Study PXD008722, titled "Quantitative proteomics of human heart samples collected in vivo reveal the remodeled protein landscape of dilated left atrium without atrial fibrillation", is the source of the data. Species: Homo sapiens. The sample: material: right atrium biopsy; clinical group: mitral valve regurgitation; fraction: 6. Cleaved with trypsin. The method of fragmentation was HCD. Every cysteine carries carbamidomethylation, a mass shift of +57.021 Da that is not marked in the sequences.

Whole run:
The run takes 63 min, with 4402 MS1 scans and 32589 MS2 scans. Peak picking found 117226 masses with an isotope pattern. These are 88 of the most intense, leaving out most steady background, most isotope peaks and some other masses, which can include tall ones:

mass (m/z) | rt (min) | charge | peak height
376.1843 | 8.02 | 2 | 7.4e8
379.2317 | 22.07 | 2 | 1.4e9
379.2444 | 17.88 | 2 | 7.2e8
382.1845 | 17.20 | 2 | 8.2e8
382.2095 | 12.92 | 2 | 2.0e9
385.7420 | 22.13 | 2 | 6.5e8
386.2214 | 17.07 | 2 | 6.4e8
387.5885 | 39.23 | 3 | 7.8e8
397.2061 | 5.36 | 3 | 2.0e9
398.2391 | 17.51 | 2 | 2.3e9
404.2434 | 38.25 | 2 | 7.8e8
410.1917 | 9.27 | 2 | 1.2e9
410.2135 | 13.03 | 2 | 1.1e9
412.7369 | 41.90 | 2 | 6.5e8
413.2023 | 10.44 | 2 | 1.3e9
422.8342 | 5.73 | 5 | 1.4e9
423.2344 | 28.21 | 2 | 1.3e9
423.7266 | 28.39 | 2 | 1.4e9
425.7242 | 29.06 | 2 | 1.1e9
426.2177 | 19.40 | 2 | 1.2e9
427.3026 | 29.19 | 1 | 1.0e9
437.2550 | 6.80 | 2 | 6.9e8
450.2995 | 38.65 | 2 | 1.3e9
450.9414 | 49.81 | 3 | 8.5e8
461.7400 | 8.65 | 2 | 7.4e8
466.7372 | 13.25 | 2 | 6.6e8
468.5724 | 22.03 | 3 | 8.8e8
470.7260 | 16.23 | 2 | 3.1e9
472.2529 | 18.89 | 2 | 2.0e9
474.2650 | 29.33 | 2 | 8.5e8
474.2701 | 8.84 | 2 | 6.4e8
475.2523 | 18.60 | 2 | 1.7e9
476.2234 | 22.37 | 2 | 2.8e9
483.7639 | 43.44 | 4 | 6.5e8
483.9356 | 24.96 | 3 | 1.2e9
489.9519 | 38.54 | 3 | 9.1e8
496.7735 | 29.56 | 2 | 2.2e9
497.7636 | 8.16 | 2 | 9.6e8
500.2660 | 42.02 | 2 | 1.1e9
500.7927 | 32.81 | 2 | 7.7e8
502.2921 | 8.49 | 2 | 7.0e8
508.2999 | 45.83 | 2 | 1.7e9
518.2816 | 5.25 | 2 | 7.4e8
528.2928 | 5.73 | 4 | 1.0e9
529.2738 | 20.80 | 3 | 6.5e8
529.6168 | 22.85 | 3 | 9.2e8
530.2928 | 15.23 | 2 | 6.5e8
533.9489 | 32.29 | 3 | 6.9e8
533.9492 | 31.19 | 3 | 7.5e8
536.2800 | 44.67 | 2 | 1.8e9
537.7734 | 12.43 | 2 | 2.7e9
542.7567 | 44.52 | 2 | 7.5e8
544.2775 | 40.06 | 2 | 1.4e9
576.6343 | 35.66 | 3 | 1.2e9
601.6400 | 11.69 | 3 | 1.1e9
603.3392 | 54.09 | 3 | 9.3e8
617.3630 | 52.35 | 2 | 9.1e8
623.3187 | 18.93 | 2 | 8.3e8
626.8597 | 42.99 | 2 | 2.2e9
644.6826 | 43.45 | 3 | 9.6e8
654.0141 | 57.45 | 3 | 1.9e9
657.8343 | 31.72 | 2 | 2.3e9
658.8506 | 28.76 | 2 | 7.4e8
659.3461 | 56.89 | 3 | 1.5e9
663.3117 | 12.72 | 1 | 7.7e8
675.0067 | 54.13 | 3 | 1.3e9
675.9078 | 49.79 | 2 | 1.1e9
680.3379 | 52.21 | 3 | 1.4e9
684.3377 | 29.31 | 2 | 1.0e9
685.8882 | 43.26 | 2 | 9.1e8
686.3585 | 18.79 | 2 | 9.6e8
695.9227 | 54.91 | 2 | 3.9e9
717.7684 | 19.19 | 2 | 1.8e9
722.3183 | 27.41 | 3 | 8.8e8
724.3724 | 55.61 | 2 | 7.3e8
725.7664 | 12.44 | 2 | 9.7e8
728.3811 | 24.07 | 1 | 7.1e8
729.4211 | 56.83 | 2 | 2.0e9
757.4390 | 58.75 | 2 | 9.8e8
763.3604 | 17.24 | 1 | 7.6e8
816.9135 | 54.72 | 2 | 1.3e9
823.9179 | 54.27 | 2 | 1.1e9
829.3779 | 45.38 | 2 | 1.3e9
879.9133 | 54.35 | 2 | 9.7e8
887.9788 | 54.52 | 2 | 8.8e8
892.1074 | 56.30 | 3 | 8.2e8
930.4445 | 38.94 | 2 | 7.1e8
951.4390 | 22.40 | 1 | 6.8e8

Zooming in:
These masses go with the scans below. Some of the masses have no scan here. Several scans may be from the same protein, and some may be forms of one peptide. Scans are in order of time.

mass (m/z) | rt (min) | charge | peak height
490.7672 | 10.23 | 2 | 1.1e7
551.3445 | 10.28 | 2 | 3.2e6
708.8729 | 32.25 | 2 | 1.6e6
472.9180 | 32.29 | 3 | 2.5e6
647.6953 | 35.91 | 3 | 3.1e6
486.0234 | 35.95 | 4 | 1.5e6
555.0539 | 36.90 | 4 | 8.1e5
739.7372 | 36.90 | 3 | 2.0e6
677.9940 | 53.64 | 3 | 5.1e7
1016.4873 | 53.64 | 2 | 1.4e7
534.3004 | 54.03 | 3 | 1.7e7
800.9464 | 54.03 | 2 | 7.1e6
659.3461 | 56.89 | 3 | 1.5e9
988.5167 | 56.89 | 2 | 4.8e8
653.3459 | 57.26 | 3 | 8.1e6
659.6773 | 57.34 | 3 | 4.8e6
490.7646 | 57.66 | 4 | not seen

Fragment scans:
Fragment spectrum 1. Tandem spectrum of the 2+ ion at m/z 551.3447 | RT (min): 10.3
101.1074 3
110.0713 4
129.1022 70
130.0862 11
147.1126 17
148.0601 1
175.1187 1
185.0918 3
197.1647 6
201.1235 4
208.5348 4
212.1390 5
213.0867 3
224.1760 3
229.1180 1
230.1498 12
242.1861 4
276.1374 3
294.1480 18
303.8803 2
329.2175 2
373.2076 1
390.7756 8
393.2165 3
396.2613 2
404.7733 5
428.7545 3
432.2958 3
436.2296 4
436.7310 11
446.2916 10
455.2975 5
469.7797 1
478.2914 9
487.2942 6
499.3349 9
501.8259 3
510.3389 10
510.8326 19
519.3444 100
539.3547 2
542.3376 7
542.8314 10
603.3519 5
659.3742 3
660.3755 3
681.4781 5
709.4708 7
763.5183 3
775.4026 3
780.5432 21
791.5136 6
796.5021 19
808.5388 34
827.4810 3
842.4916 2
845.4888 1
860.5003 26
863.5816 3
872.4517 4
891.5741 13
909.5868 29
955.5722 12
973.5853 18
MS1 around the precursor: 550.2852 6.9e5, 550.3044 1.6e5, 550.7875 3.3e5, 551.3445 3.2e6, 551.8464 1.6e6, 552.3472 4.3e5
Labelled peaks: a1 101.1074, y1-H2O 129.1022, y1-NH3 130.0862, y1 147.1126, b2-H2O 224.1760, y2-CH4SO 230.1498, b2 242.1861, y2-H2O 276.1374, y2 294.1480, y3-CH4SO 329.2175, y3 393.2165, b7-NH3(2+) 396.2613, b7(2+) 404.7733, y8-CH4SO(2+) 455.2975, b8-NH3(2+) 469.7797, b8(2+) 478.2914, y8(2+) 487.2942, b4 499.3349, prec-CH4SO(2+) 519.3444, y5-CH4SO 539.3547, prec-H2O(2+) 542.3376, prec-NH3(2+) 542.8314, y5 603.3519, a6 681.4781, b6 709.4708, a7 780.5432, b7-NH3 791.5136, y7-CH4SO 796.5021, b7 808.5388, y7-H2O 842.4916, y7 860.5003, b8-CH4SO 891.5741, y8-CH4SO 909.5868, b8 955.5722, y8 973.5853
Assignment: KLTRPLVM[Oxidation]K
Match confidence: confident, 99%
From: Copine-3 (CPNE3, O75131)

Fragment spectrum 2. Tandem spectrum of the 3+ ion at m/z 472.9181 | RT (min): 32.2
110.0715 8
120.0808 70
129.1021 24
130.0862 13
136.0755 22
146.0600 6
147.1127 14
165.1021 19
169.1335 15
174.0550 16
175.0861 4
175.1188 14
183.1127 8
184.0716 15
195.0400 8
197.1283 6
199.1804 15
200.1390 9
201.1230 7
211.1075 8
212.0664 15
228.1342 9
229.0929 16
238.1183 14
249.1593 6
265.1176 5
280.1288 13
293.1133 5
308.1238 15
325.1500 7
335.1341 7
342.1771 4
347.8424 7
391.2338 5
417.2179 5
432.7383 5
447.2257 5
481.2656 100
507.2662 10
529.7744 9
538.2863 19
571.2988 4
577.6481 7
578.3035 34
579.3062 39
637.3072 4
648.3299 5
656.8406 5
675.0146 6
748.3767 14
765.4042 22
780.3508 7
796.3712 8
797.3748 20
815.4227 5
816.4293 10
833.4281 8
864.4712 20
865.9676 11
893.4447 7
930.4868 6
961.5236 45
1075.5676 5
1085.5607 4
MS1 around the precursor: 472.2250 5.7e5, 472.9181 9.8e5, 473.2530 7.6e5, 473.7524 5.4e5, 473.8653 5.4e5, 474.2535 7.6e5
Labelled peaks: imm F 120.0808, y1-H2O 129.1021, y1-NH3 130.0862, y1 147.1127, internal-PV-CO 169.1335, internal-PV 197.1283, internal-NL-CO 200.1390, b2-NH3 212.0664, internal-NL 228.1342, b2 229.0929, b3-NH3 325.1500, b3 342.1771, y3 391.2338, y6(2+) 432.7383, y7(2+) 481.2656, y8-NH3(2+) 529.7744, y8(2+) 538.2863, internal-PVW[Dioxidation]R 571.2988, y5-NH3 748.3767, y5 765.4042, internal-PVW[Dioxidation]RPF 815.4227, y6 864.4712, y7 961.5236, y8 1075.5676
Assignment: NNLNPVW[Dioxidation]RPFK
Match confidence: probable, 90%
From: Copine-3 (CPNE3, O75131)

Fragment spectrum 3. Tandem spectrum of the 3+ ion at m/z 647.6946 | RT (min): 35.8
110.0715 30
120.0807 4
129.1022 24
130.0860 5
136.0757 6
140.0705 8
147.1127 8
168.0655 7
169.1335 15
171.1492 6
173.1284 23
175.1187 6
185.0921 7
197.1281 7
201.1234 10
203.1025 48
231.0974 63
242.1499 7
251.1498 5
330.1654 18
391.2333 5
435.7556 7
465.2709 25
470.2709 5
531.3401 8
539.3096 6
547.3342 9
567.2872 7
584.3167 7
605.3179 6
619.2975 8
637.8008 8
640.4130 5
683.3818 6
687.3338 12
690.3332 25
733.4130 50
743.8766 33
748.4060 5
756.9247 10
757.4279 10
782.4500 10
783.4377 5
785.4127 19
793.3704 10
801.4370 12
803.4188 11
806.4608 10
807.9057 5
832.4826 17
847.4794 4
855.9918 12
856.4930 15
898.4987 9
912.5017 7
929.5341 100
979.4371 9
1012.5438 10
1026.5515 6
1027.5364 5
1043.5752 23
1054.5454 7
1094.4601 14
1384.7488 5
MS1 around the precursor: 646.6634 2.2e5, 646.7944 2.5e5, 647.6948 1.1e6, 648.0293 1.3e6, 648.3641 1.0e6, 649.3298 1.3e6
Labelled peaks: imm F 120.0807, y1-H2O 129.1022, y1-NH3 130.0860, y1 147.1127, internal-PV-CO 169.1335, internal-PV 197.1281, a2 203.1025, b2 231.0974, b3 330.1654, y3 391.2333, y7(2+) 465.2709, internal-KNNL 470.2709, internal-PVWR 539.3096, y4 547.3342, y5 733.4130, y12-NH3(2+) 748.4060, y12(2+) 756.9247, y12(2+) 13C 757.4279, b7 785.4127, y13(2+) 806.4608, y6 832.4826, y14-NH3(2+) 847.4794, y14(2+) 855.9918, y14(2+) 13C 856.4930, b8 898.4987, y7-NH3 912.5017, y7 929.5341, b9 1012.5438, y8-NH3 1026.5515, y8 1043.5752, y11 1384.7488
Assignment: TEVVKNNLNPVWRPFK
Match confidence: confident, 99%
From: Copine-3 (CPNE3, O75131)

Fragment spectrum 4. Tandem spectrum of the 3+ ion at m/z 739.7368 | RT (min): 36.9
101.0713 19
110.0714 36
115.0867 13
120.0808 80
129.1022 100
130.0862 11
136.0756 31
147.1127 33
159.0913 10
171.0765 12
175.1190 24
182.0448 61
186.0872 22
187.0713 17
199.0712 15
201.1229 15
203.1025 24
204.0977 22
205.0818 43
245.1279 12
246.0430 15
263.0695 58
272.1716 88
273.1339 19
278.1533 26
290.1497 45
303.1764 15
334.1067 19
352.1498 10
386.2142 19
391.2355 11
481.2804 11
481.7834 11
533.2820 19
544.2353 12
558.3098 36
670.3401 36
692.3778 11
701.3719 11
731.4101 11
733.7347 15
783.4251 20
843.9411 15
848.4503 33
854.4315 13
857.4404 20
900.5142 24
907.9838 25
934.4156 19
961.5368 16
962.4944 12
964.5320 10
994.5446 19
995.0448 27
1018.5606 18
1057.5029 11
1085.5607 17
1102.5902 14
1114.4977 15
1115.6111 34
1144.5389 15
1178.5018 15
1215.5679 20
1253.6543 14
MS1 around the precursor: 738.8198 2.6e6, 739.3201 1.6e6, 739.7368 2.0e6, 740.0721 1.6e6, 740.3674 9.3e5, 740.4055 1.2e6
Labelled peaks: imm Q 101.0713, a2 115.0867, imm F 120.0808, y1-H2O 129.1022, y1-NH3 130.0862, y1 147.1127, y2 278.1533, b3 290.1497, y3 391.2355, y10(2+) 558.3098, y18(3+) 692.3778, b7 731.4101, prec-H2O(3+) 733.7347, y15(2+) 843.9411, y7 848.4503, b16(2+) 857.4404, y16(2+) 907.9838, y8 961.5368, y17(2+) 964.5320, y9 1018.5606, b10-NH3 1085.5607, b10 1102.5902, y10 1115.6111
Assignment: AAFIKAEKENPGLTQDIIMK
Match confidence: confident, 99%
From: Programmed cell death protein 10 (PDCD10, Q9BUL8)

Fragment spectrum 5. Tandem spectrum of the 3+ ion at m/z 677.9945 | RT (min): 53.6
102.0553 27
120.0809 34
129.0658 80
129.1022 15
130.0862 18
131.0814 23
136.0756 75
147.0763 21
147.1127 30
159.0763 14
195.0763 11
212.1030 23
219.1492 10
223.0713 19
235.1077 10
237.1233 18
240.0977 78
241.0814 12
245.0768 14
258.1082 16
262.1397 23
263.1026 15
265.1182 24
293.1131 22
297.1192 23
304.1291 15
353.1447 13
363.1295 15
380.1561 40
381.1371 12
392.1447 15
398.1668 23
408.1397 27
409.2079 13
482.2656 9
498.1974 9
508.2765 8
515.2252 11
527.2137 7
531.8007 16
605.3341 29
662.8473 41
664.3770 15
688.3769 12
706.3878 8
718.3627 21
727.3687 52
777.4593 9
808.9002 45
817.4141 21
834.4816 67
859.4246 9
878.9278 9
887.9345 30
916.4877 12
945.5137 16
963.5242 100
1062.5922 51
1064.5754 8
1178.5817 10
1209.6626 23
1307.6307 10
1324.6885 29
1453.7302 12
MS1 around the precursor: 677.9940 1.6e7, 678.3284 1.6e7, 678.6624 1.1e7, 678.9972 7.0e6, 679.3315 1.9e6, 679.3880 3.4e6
Labelled peaks: a1 102.0553, imm F 120.0809, y1-H2O 129.1022, y1-NH3 130.0862, internal-GT-CO 131.0814, imm Y 136.0756, y1 147.1127, internal-GT 159.0763, internal-DF-CO 235.1077, internal-TY-CO 237.1233, b2-H2O 240.0977, b2-NH3 241.0814, internal-ED 245.0768, b2 258.1082, y2 262.1397, internal-DF 263.1026, internal-TY 265.1182, internal-YE 293.1131, b3-H2O 297.1192, internal-EDF 392.1447, b4-H2O 398.1668, internal-YED 408.1397, y3 409.2079, y8(2+) 482.2656, y4 508.2765, y9(2+) 531.8007, y10(2+) 605.3341, y11(2+) 662.8473, y5 664.3770, y12-H2O(2+) 718.3627, y12(2+) 727.3687, y6 777.4593, y13(2+) 808.9002, y7 834.4816, y14(2+) 859.4246, y15-H2O(2+) 878.9278, y15(2+) 887.9345, y8-H2O 945.5137, y8 963.5242, y9 1062.5922, y10 1209.6626, y11 1324.6885, y12 1453.7302
Assignment: EQGTYEDFVEGLRVFDK
Match confidence: confident, 99%
From: Myosin light chain 4 (MYL4, P12829)

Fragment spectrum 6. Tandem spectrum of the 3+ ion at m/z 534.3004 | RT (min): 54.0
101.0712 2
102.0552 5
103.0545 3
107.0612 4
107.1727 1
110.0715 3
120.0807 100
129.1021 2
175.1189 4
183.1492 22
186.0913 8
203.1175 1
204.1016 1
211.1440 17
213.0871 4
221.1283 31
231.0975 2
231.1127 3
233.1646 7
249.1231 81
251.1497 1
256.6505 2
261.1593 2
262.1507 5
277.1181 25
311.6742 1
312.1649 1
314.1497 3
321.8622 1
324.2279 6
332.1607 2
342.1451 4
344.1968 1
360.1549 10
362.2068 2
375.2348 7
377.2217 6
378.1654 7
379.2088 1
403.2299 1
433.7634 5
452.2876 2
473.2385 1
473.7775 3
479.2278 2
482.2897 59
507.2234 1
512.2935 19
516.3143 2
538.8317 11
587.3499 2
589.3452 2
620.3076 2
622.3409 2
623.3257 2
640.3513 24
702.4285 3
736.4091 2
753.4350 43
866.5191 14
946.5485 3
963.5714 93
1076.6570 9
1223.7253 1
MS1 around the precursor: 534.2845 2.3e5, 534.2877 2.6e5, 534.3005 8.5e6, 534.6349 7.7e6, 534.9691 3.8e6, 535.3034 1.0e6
Labelled peaks: imm Q 101.0712, imm E 102.0552, imm H 110.0715, imm F 120.0807, y1 175.1189, internal-LP-CO 183.1492, internal-LP 211.1440, internal-ET-H2O 213.0871, internal-ET 231.0975, internal-FL-CO 233.1646, a2 249.1231, internal-HI 251.1497, y4(2+) 256.6505, internal-FL 261.1593, y2 262.1507, b2 277.1181, y5-H2O(2+) 311.6742, y5-NH3(2+) 312.1649, internal-LPI 324.2279, internal-TFL-H2O 344.1968, b3-H2O 360.1549, internal-TFL 362.2068, y3 375.2348, y6(2+) 377.2217, b3 378.1654, internal-LQH 379.2088, y7(2+) 433.7634, internal-PILQ 452.2876, y8-NH3(2+) 473.7775, y8(2+) 482.2897, b4-H2O 507.2234, y4 512.2935, y9(2+) 538.8317, internal-PILQH 589.3452, b5-H2O 620.3076, y5-H2O 622.3409, y5-NH3 623.3257, y5 640.3513, internal-PILQHI 702.4285, y6-NH3 736.4091, y6 753.4350, y7 866.5191, y8-NH3 946.5485, y8 963.5714, y9 1076.6570, y10 1223.7253
Assignment: FETFLPILQHISR
Match confidence: confident, 99%
From: Myosin light chain 4 (MYL4, P12829)

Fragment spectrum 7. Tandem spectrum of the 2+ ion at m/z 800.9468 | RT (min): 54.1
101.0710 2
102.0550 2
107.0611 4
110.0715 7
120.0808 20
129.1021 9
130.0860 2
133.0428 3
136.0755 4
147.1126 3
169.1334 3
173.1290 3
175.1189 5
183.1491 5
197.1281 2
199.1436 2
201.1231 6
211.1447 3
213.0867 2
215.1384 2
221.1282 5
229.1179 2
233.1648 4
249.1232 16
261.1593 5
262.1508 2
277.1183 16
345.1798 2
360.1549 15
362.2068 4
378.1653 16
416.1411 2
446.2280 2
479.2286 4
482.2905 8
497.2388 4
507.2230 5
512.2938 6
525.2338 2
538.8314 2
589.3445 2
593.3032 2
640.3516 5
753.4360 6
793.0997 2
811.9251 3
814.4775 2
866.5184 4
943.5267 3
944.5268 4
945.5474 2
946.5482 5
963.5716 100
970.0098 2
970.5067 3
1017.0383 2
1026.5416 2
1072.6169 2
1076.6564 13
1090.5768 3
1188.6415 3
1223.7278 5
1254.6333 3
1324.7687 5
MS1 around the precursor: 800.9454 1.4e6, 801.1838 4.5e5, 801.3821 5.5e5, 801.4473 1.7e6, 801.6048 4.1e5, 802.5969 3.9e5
Same neutral mass as scan 6, in a different charge state and at about the same time. The peaks in common include scan 6's y5, y6, y7, y8, y8(2+), y9, y9(2+) and y10.
Labelled peaks: imm Q 101.0710, imm E 102.0550, imm H 110.0715, imm F 120.0808, internal-IS-CO 173.1290, y1 175.1189, internal-LP-CO 183.1491, internal-IS 201.1231, internal-LP 211.1447, internal-FL-CO 233.1648, a2 249.1232, internal-FL 261.1593, y2 262.1508, b2 277.1183, b3-H2O 360.1549, internal-TFL 362.2068, b3 378.1653, y8(2+) 482.2905, a4 497.2388, b4-H2O 507.2230, y4 512.2938, b4 525.2338, y9(2+) 538.8314, internal-PILQH 589.3445, y5 640.3516, y6 753.4360, y7 866.5184, b8-H2O 943.5267, b8-H2O 13C 944.5268, y8-NH3 946.5482, y8 963.5716, y9 1076.6564, y10 1223.7278, y11 1324.7687
Assignment: FETFLPILQHISR
Match confidence: confident, 99%
From: Myosin light chain 4 (MYL4, P12829)

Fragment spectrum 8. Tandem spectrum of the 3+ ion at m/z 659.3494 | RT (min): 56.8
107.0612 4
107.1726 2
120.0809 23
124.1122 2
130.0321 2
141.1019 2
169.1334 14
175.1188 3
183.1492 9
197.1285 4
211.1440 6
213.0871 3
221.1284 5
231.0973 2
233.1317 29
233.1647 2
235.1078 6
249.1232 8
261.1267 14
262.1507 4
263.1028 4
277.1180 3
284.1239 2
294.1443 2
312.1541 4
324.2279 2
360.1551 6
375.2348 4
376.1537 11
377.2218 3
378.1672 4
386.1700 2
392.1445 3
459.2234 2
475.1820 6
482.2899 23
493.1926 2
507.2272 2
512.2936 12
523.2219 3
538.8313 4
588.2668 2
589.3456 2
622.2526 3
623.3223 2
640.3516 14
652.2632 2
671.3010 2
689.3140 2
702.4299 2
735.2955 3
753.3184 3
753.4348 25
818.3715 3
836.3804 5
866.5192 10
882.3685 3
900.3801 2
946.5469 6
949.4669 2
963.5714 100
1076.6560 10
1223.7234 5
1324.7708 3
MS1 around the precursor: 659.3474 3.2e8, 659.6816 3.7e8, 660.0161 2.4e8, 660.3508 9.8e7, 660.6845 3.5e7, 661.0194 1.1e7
Compared with scan 6, the neutral mass is about 375.15 Da heavier. Shared peaks include that scan's y6, y6(2+), y7, y8, y8(2+), y9, y9(2+) and y10. Shifted by that mass: scan 6's b2 to 652.2632 (b5 here), b3 to 753.3184 (b6 here).
Labelled peaks: imm F 120.0809, y1 175.1188, internal-LP-CO 183.1492, b2-CH4SO 197.1285, internal-LP 211.1440, internal-ET-H2O 213.0871, internal-TF-CO 221.1284, internal-ET 231.0973, a2 233.1317, internal-DF-CO 235.1078, internal-TF 249.1232, b2 261.1267, y2 262.1507, internal-DF 263.1028, internal-FE 277.1180, b3-CH4SO 312.1541, internal-LPI 324.2279, internal-FET-H2O 360.1551, y3 375.2348, b3 376.1537, y6(2+) 377.2218, internal-FET 378.1672, internal-DFE 392.1445, b4-CH4SO 459.2234, y8(2+) 482.2899, internal-DFET 493.1926, y4 512.2936, b4 523.2219, y9(2+) 538.8313, b5-CH4SO 588.2668, internal-PILQH 589.3456, y5-NH3 623.3223, y5 640.3516, b5 652.2632, b6-CH4SO 689.3140, internal-PILQHI 702.4299, b6-H2O 735.2955, b6 753.3184, y6 753.4348, b7-CH4SO 836.3804, y7 866.5192, b7-H2O 882.3685, b7 900.3801, y8-NH3 946.5469, b8-CH4SO 949.4669, y8 963.5714, y9 1076.6560, y10 1223.7234, y11 1324.7708
Assignment: M[Oxidation]LDFETFLPILQHISR
Match confidence: confident, 99%
From: Myosin light chain 4 (MYL4, P12829)

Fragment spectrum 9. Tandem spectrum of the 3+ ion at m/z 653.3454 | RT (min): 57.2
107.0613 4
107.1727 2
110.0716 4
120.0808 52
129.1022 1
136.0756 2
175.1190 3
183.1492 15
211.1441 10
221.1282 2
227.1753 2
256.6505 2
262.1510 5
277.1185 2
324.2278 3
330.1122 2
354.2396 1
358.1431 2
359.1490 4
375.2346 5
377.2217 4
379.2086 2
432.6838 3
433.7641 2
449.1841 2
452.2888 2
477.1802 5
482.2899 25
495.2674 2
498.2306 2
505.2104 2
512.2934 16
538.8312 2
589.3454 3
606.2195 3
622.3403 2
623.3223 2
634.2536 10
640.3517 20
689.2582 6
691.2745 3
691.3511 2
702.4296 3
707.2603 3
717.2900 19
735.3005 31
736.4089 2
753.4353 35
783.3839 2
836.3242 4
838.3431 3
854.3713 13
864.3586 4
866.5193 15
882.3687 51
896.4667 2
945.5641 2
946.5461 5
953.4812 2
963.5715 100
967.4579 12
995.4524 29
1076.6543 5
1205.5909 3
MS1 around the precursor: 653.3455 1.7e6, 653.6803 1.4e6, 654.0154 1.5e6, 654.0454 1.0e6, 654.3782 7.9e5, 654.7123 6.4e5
Against scan 8, this peptide measures about 18.01 Da lighter. Shared peaks include scan 8's y5, y6, y6(2+), y7, y8, y8(2+), y9 and y9(2+). Moved by the same mass: scan 8's b3 to 358.1431, b4 to 505.2104, b5 to 634.2536, b6 to 735.3005, b7 to 882.3687.
Labelled peaks: imm H 110.0716, imm F 120.0808, y1 175.1190, internal-LP-CO 183.1492, internal-LP 211.1441, internal-IL 227.1753, y4(2+) 256.6505, y2 262.1510, internal-FE 277.1185, internal-LPI 324.2278, b3 358.1431, y3 375.2346, y6(2+) 377.2217, internal-LQH 379.2086, y7(2+) 433.7641, internal-PILQ 452.2888, y8(2+) 482.2899, y4-NH3 495.2674, b4 505.2104, y4 512.2934, y9(2+) 538.8312, internal-PILQH 589.3454, y5-H2O 622.3403, y5-NH3 623.3223, b5 634.2536, y5 640.3517, internal-PILQHI 702.4296, b6-H2O 717.2900, b6 735.3005, y6-NH3 736.4089, y6 753.4353, a7 854.3713, b7-H2O 864.3586, y7 866.5193, b7 882.3687, y8-H2O 945.5641, y8-NH3 946.5461, y8 963.5715, a8 967.4579, b8 995.4524, y9 1076.6543, b10 1205.5909
Assignment: M[Oxidation]LD[Dehydrated]FETFLPILQHISR
Match confidence: likely, 80%
From: Myosin light chain 4 (MYL4, P12829), if the peptide is right

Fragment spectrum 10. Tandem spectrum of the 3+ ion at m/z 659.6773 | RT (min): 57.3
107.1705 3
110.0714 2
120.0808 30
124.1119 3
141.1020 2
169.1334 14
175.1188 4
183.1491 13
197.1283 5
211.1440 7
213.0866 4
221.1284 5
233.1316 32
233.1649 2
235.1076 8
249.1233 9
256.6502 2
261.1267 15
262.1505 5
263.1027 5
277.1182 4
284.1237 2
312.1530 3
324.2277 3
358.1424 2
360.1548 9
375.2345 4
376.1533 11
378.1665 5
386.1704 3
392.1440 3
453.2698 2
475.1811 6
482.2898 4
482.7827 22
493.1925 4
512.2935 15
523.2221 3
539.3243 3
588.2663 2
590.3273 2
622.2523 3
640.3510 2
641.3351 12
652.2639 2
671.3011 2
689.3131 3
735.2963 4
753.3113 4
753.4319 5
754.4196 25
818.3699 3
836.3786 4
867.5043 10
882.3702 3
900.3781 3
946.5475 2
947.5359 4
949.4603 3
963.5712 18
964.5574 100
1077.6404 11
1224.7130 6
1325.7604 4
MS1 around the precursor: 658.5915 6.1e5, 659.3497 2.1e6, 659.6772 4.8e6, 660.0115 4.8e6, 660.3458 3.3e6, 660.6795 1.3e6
Against scan 8, the neutral mass is about 0.98 Da heavier. Recurring here: that scan's b4, b5, b6, b7, y1, y2, y3 and y4. Shifted by that mass, divided by the ion's charge: that scan's y5 to 641.3351, y6 to 754.4196, y7 to 867.5043, y8 to 964.5574, y8(2+) to 482.7827.
Labelled peaks: imm H 110.0714, imm F 120.0808, y1 175.1188, internal-LP-CO 183.1491, b2-CH4SO 197.1283, internal-LP 211.1440, internal-TF-CO 221.1284, a2 233.1316, internal-DF-CO 235.1076, internal-TF 249.1233, y4(2+) 256.6502, b2 261.1267, y2 262.1505, internal-DF 263.1027, internal-FE 277.1182, b3-CH4SO 312.1530, internal-LPI 324.2277, b3-H2O 358.1424, internal-FET-H2O 360.1548, y3 375.2345, b3 376.1533, internal-FET 378.1665, internal-DFE 392.1440, internal-PILQ[Deamidated] 453.2698, y8(2+) 482.7827, internal-DFET 493.1925, y4 512.2935, b4 523.2221, y9(2+) 539.3243, b5-CH4SO 588.2663, internal-PILQ[Deamidated]H 590.3273, y5 641.3351, b5 652.2639, b6-CH4SO 689.3131, b6-H2O 735.2963, b6 753.3113, y6 754.4196, b7-CH4SO 836.3786, y7 867.5043, b7-H2O 882.3702, b7 900.3781, y8-H2O 946.5475, y8-NH3 947.5359, b8-CH4SO 949.4603, y8 964.5574, y9 1077.6404, y10 1224.7130, y11 1325.7604
Assignment: M[Oxidation]LDFETFLPILQ[Deamidated]HISR
Match confidence: confident, 98%
From: Myosin light chain 4 (MYL4, P12829)

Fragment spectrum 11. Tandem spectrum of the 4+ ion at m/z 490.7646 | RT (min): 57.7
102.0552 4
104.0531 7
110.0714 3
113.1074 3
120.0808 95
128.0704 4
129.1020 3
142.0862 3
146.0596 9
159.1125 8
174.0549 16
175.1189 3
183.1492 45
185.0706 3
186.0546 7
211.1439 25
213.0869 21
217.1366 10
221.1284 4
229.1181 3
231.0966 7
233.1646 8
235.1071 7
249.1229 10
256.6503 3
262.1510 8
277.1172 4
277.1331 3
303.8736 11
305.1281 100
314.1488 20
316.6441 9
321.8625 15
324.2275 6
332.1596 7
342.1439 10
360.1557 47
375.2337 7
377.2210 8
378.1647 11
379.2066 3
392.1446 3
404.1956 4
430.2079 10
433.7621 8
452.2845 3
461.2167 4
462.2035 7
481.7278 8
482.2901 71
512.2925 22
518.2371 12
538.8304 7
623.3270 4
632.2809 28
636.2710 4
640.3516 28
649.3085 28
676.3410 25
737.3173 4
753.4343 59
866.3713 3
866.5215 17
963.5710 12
Against scan 8, the neutral mass is about 16.00 Da lighter. Recurring here: scan 8's y4, y5, y6, y6(2+), y7, y8, y8(2+) and y9(2+). Moved by the same mass: scan 8's b3 to 360.1557, b5 to 636.2710, b6 to 737.3173.
Labelled peaks: imm E 102.0552, imm M 104.0531, imm H 110.0714, imm F 120.0808, y1 175.1189, internal-LP-CO 183.1492, internal-LP 211.1439, internal-ET-H2O 213.0869, a2 217.1366, internal-TF-CO 221.1284, internal-LD 229.1181, internal-ET 231.0966, internal-TF 249.1229, y4(2+) 256.6503, y2 262.1510, internal-FE 277.1172, y8(3+) 321.8625, internal-LPI 324.2275, a3 332.1596, b3-H2O 342.1439, b3 360.1557, y3 375.2337, y6(2+) 377.2210, internal-FET 378.1647, internal-LQH 379.2066, internal-DFE 392.1446, y7(2+) 433.7621, internal-PILQ 452.2845, y8(2+) 482.2901, y4 512.2925, y9(2+) 538.8304, y5-NH3 623.3270, b5 636.2710, y5 640.3516, b6 737.3173, y6 753.4343, b7-H2O 866.3713, y7 866.5215, y8 963.5710
Assignment: MLDFETFLPILQHISR
Match confidence: confident, 99%
From: Myosin light chain 4 (MYL4, P12829)

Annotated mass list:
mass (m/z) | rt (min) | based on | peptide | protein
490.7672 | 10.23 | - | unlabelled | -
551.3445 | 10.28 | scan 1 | KLTRPLVM[Oxidation]K | CPNE3
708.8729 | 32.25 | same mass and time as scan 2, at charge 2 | NNLNPVW[Dioxidation]RPFK | CPNE3
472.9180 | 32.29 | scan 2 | NNLNPVW[Dioxidation]RPFK | CPNE3
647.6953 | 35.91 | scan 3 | TEVVKNNLNPVWRPFK | CPNE3
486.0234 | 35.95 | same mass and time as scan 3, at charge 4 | TEVVKNNLNPVWRPFK | CPNE3
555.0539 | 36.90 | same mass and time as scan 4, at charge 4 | AAFIKAEKENPGLTQDIIMK | PDCD10
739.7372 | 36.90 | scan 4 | AAFIKAEKENPGLTQDIIMK | PDCD10
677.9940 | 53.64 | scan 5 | EQGTYEDFVEGLRVFDK | MYL4
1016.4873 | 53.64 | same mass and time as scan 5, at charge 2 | EQGTYEDFVEGLRVFDK | MYL4
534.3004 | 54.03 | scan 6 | FETFLPILQHISR | MYL4
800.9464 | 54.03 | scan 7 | FETFLPILQHISR | MYL4
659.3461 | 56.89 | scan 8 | M[Oxidation]LDFETFLPILQHISR | MYL4
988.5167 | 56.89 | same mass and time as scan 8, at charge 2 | M[Oxidation]LDFETFLPILQHISR | MYL4
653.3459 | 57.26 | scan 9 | M[Oxidation]LD[Dehydrated]FETFLPILQHISR (uncertain) | MYL4, if the peptide is right
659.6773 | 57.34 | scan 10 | M[Oxidation]LDFETFLPILQ[Deamidated]HISR | MYL4
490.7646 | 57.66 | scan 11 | MLDFETFLPILQHISR | MYL4

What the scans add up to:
- Scans 1, 2 and 3: 3 peptides of Copine-3 (CPNE3, O75131). These scans cover residues 110-118 and 180-195 of its 537 residues.
- Scans 5, 6, 7, 8, 10 and 11: 3 peptides of Myosin light chain 4 (MYL4, P12829). These scans cover residues 110-125 and 128-144 of its 197 residues. Scan 9 may belong here too.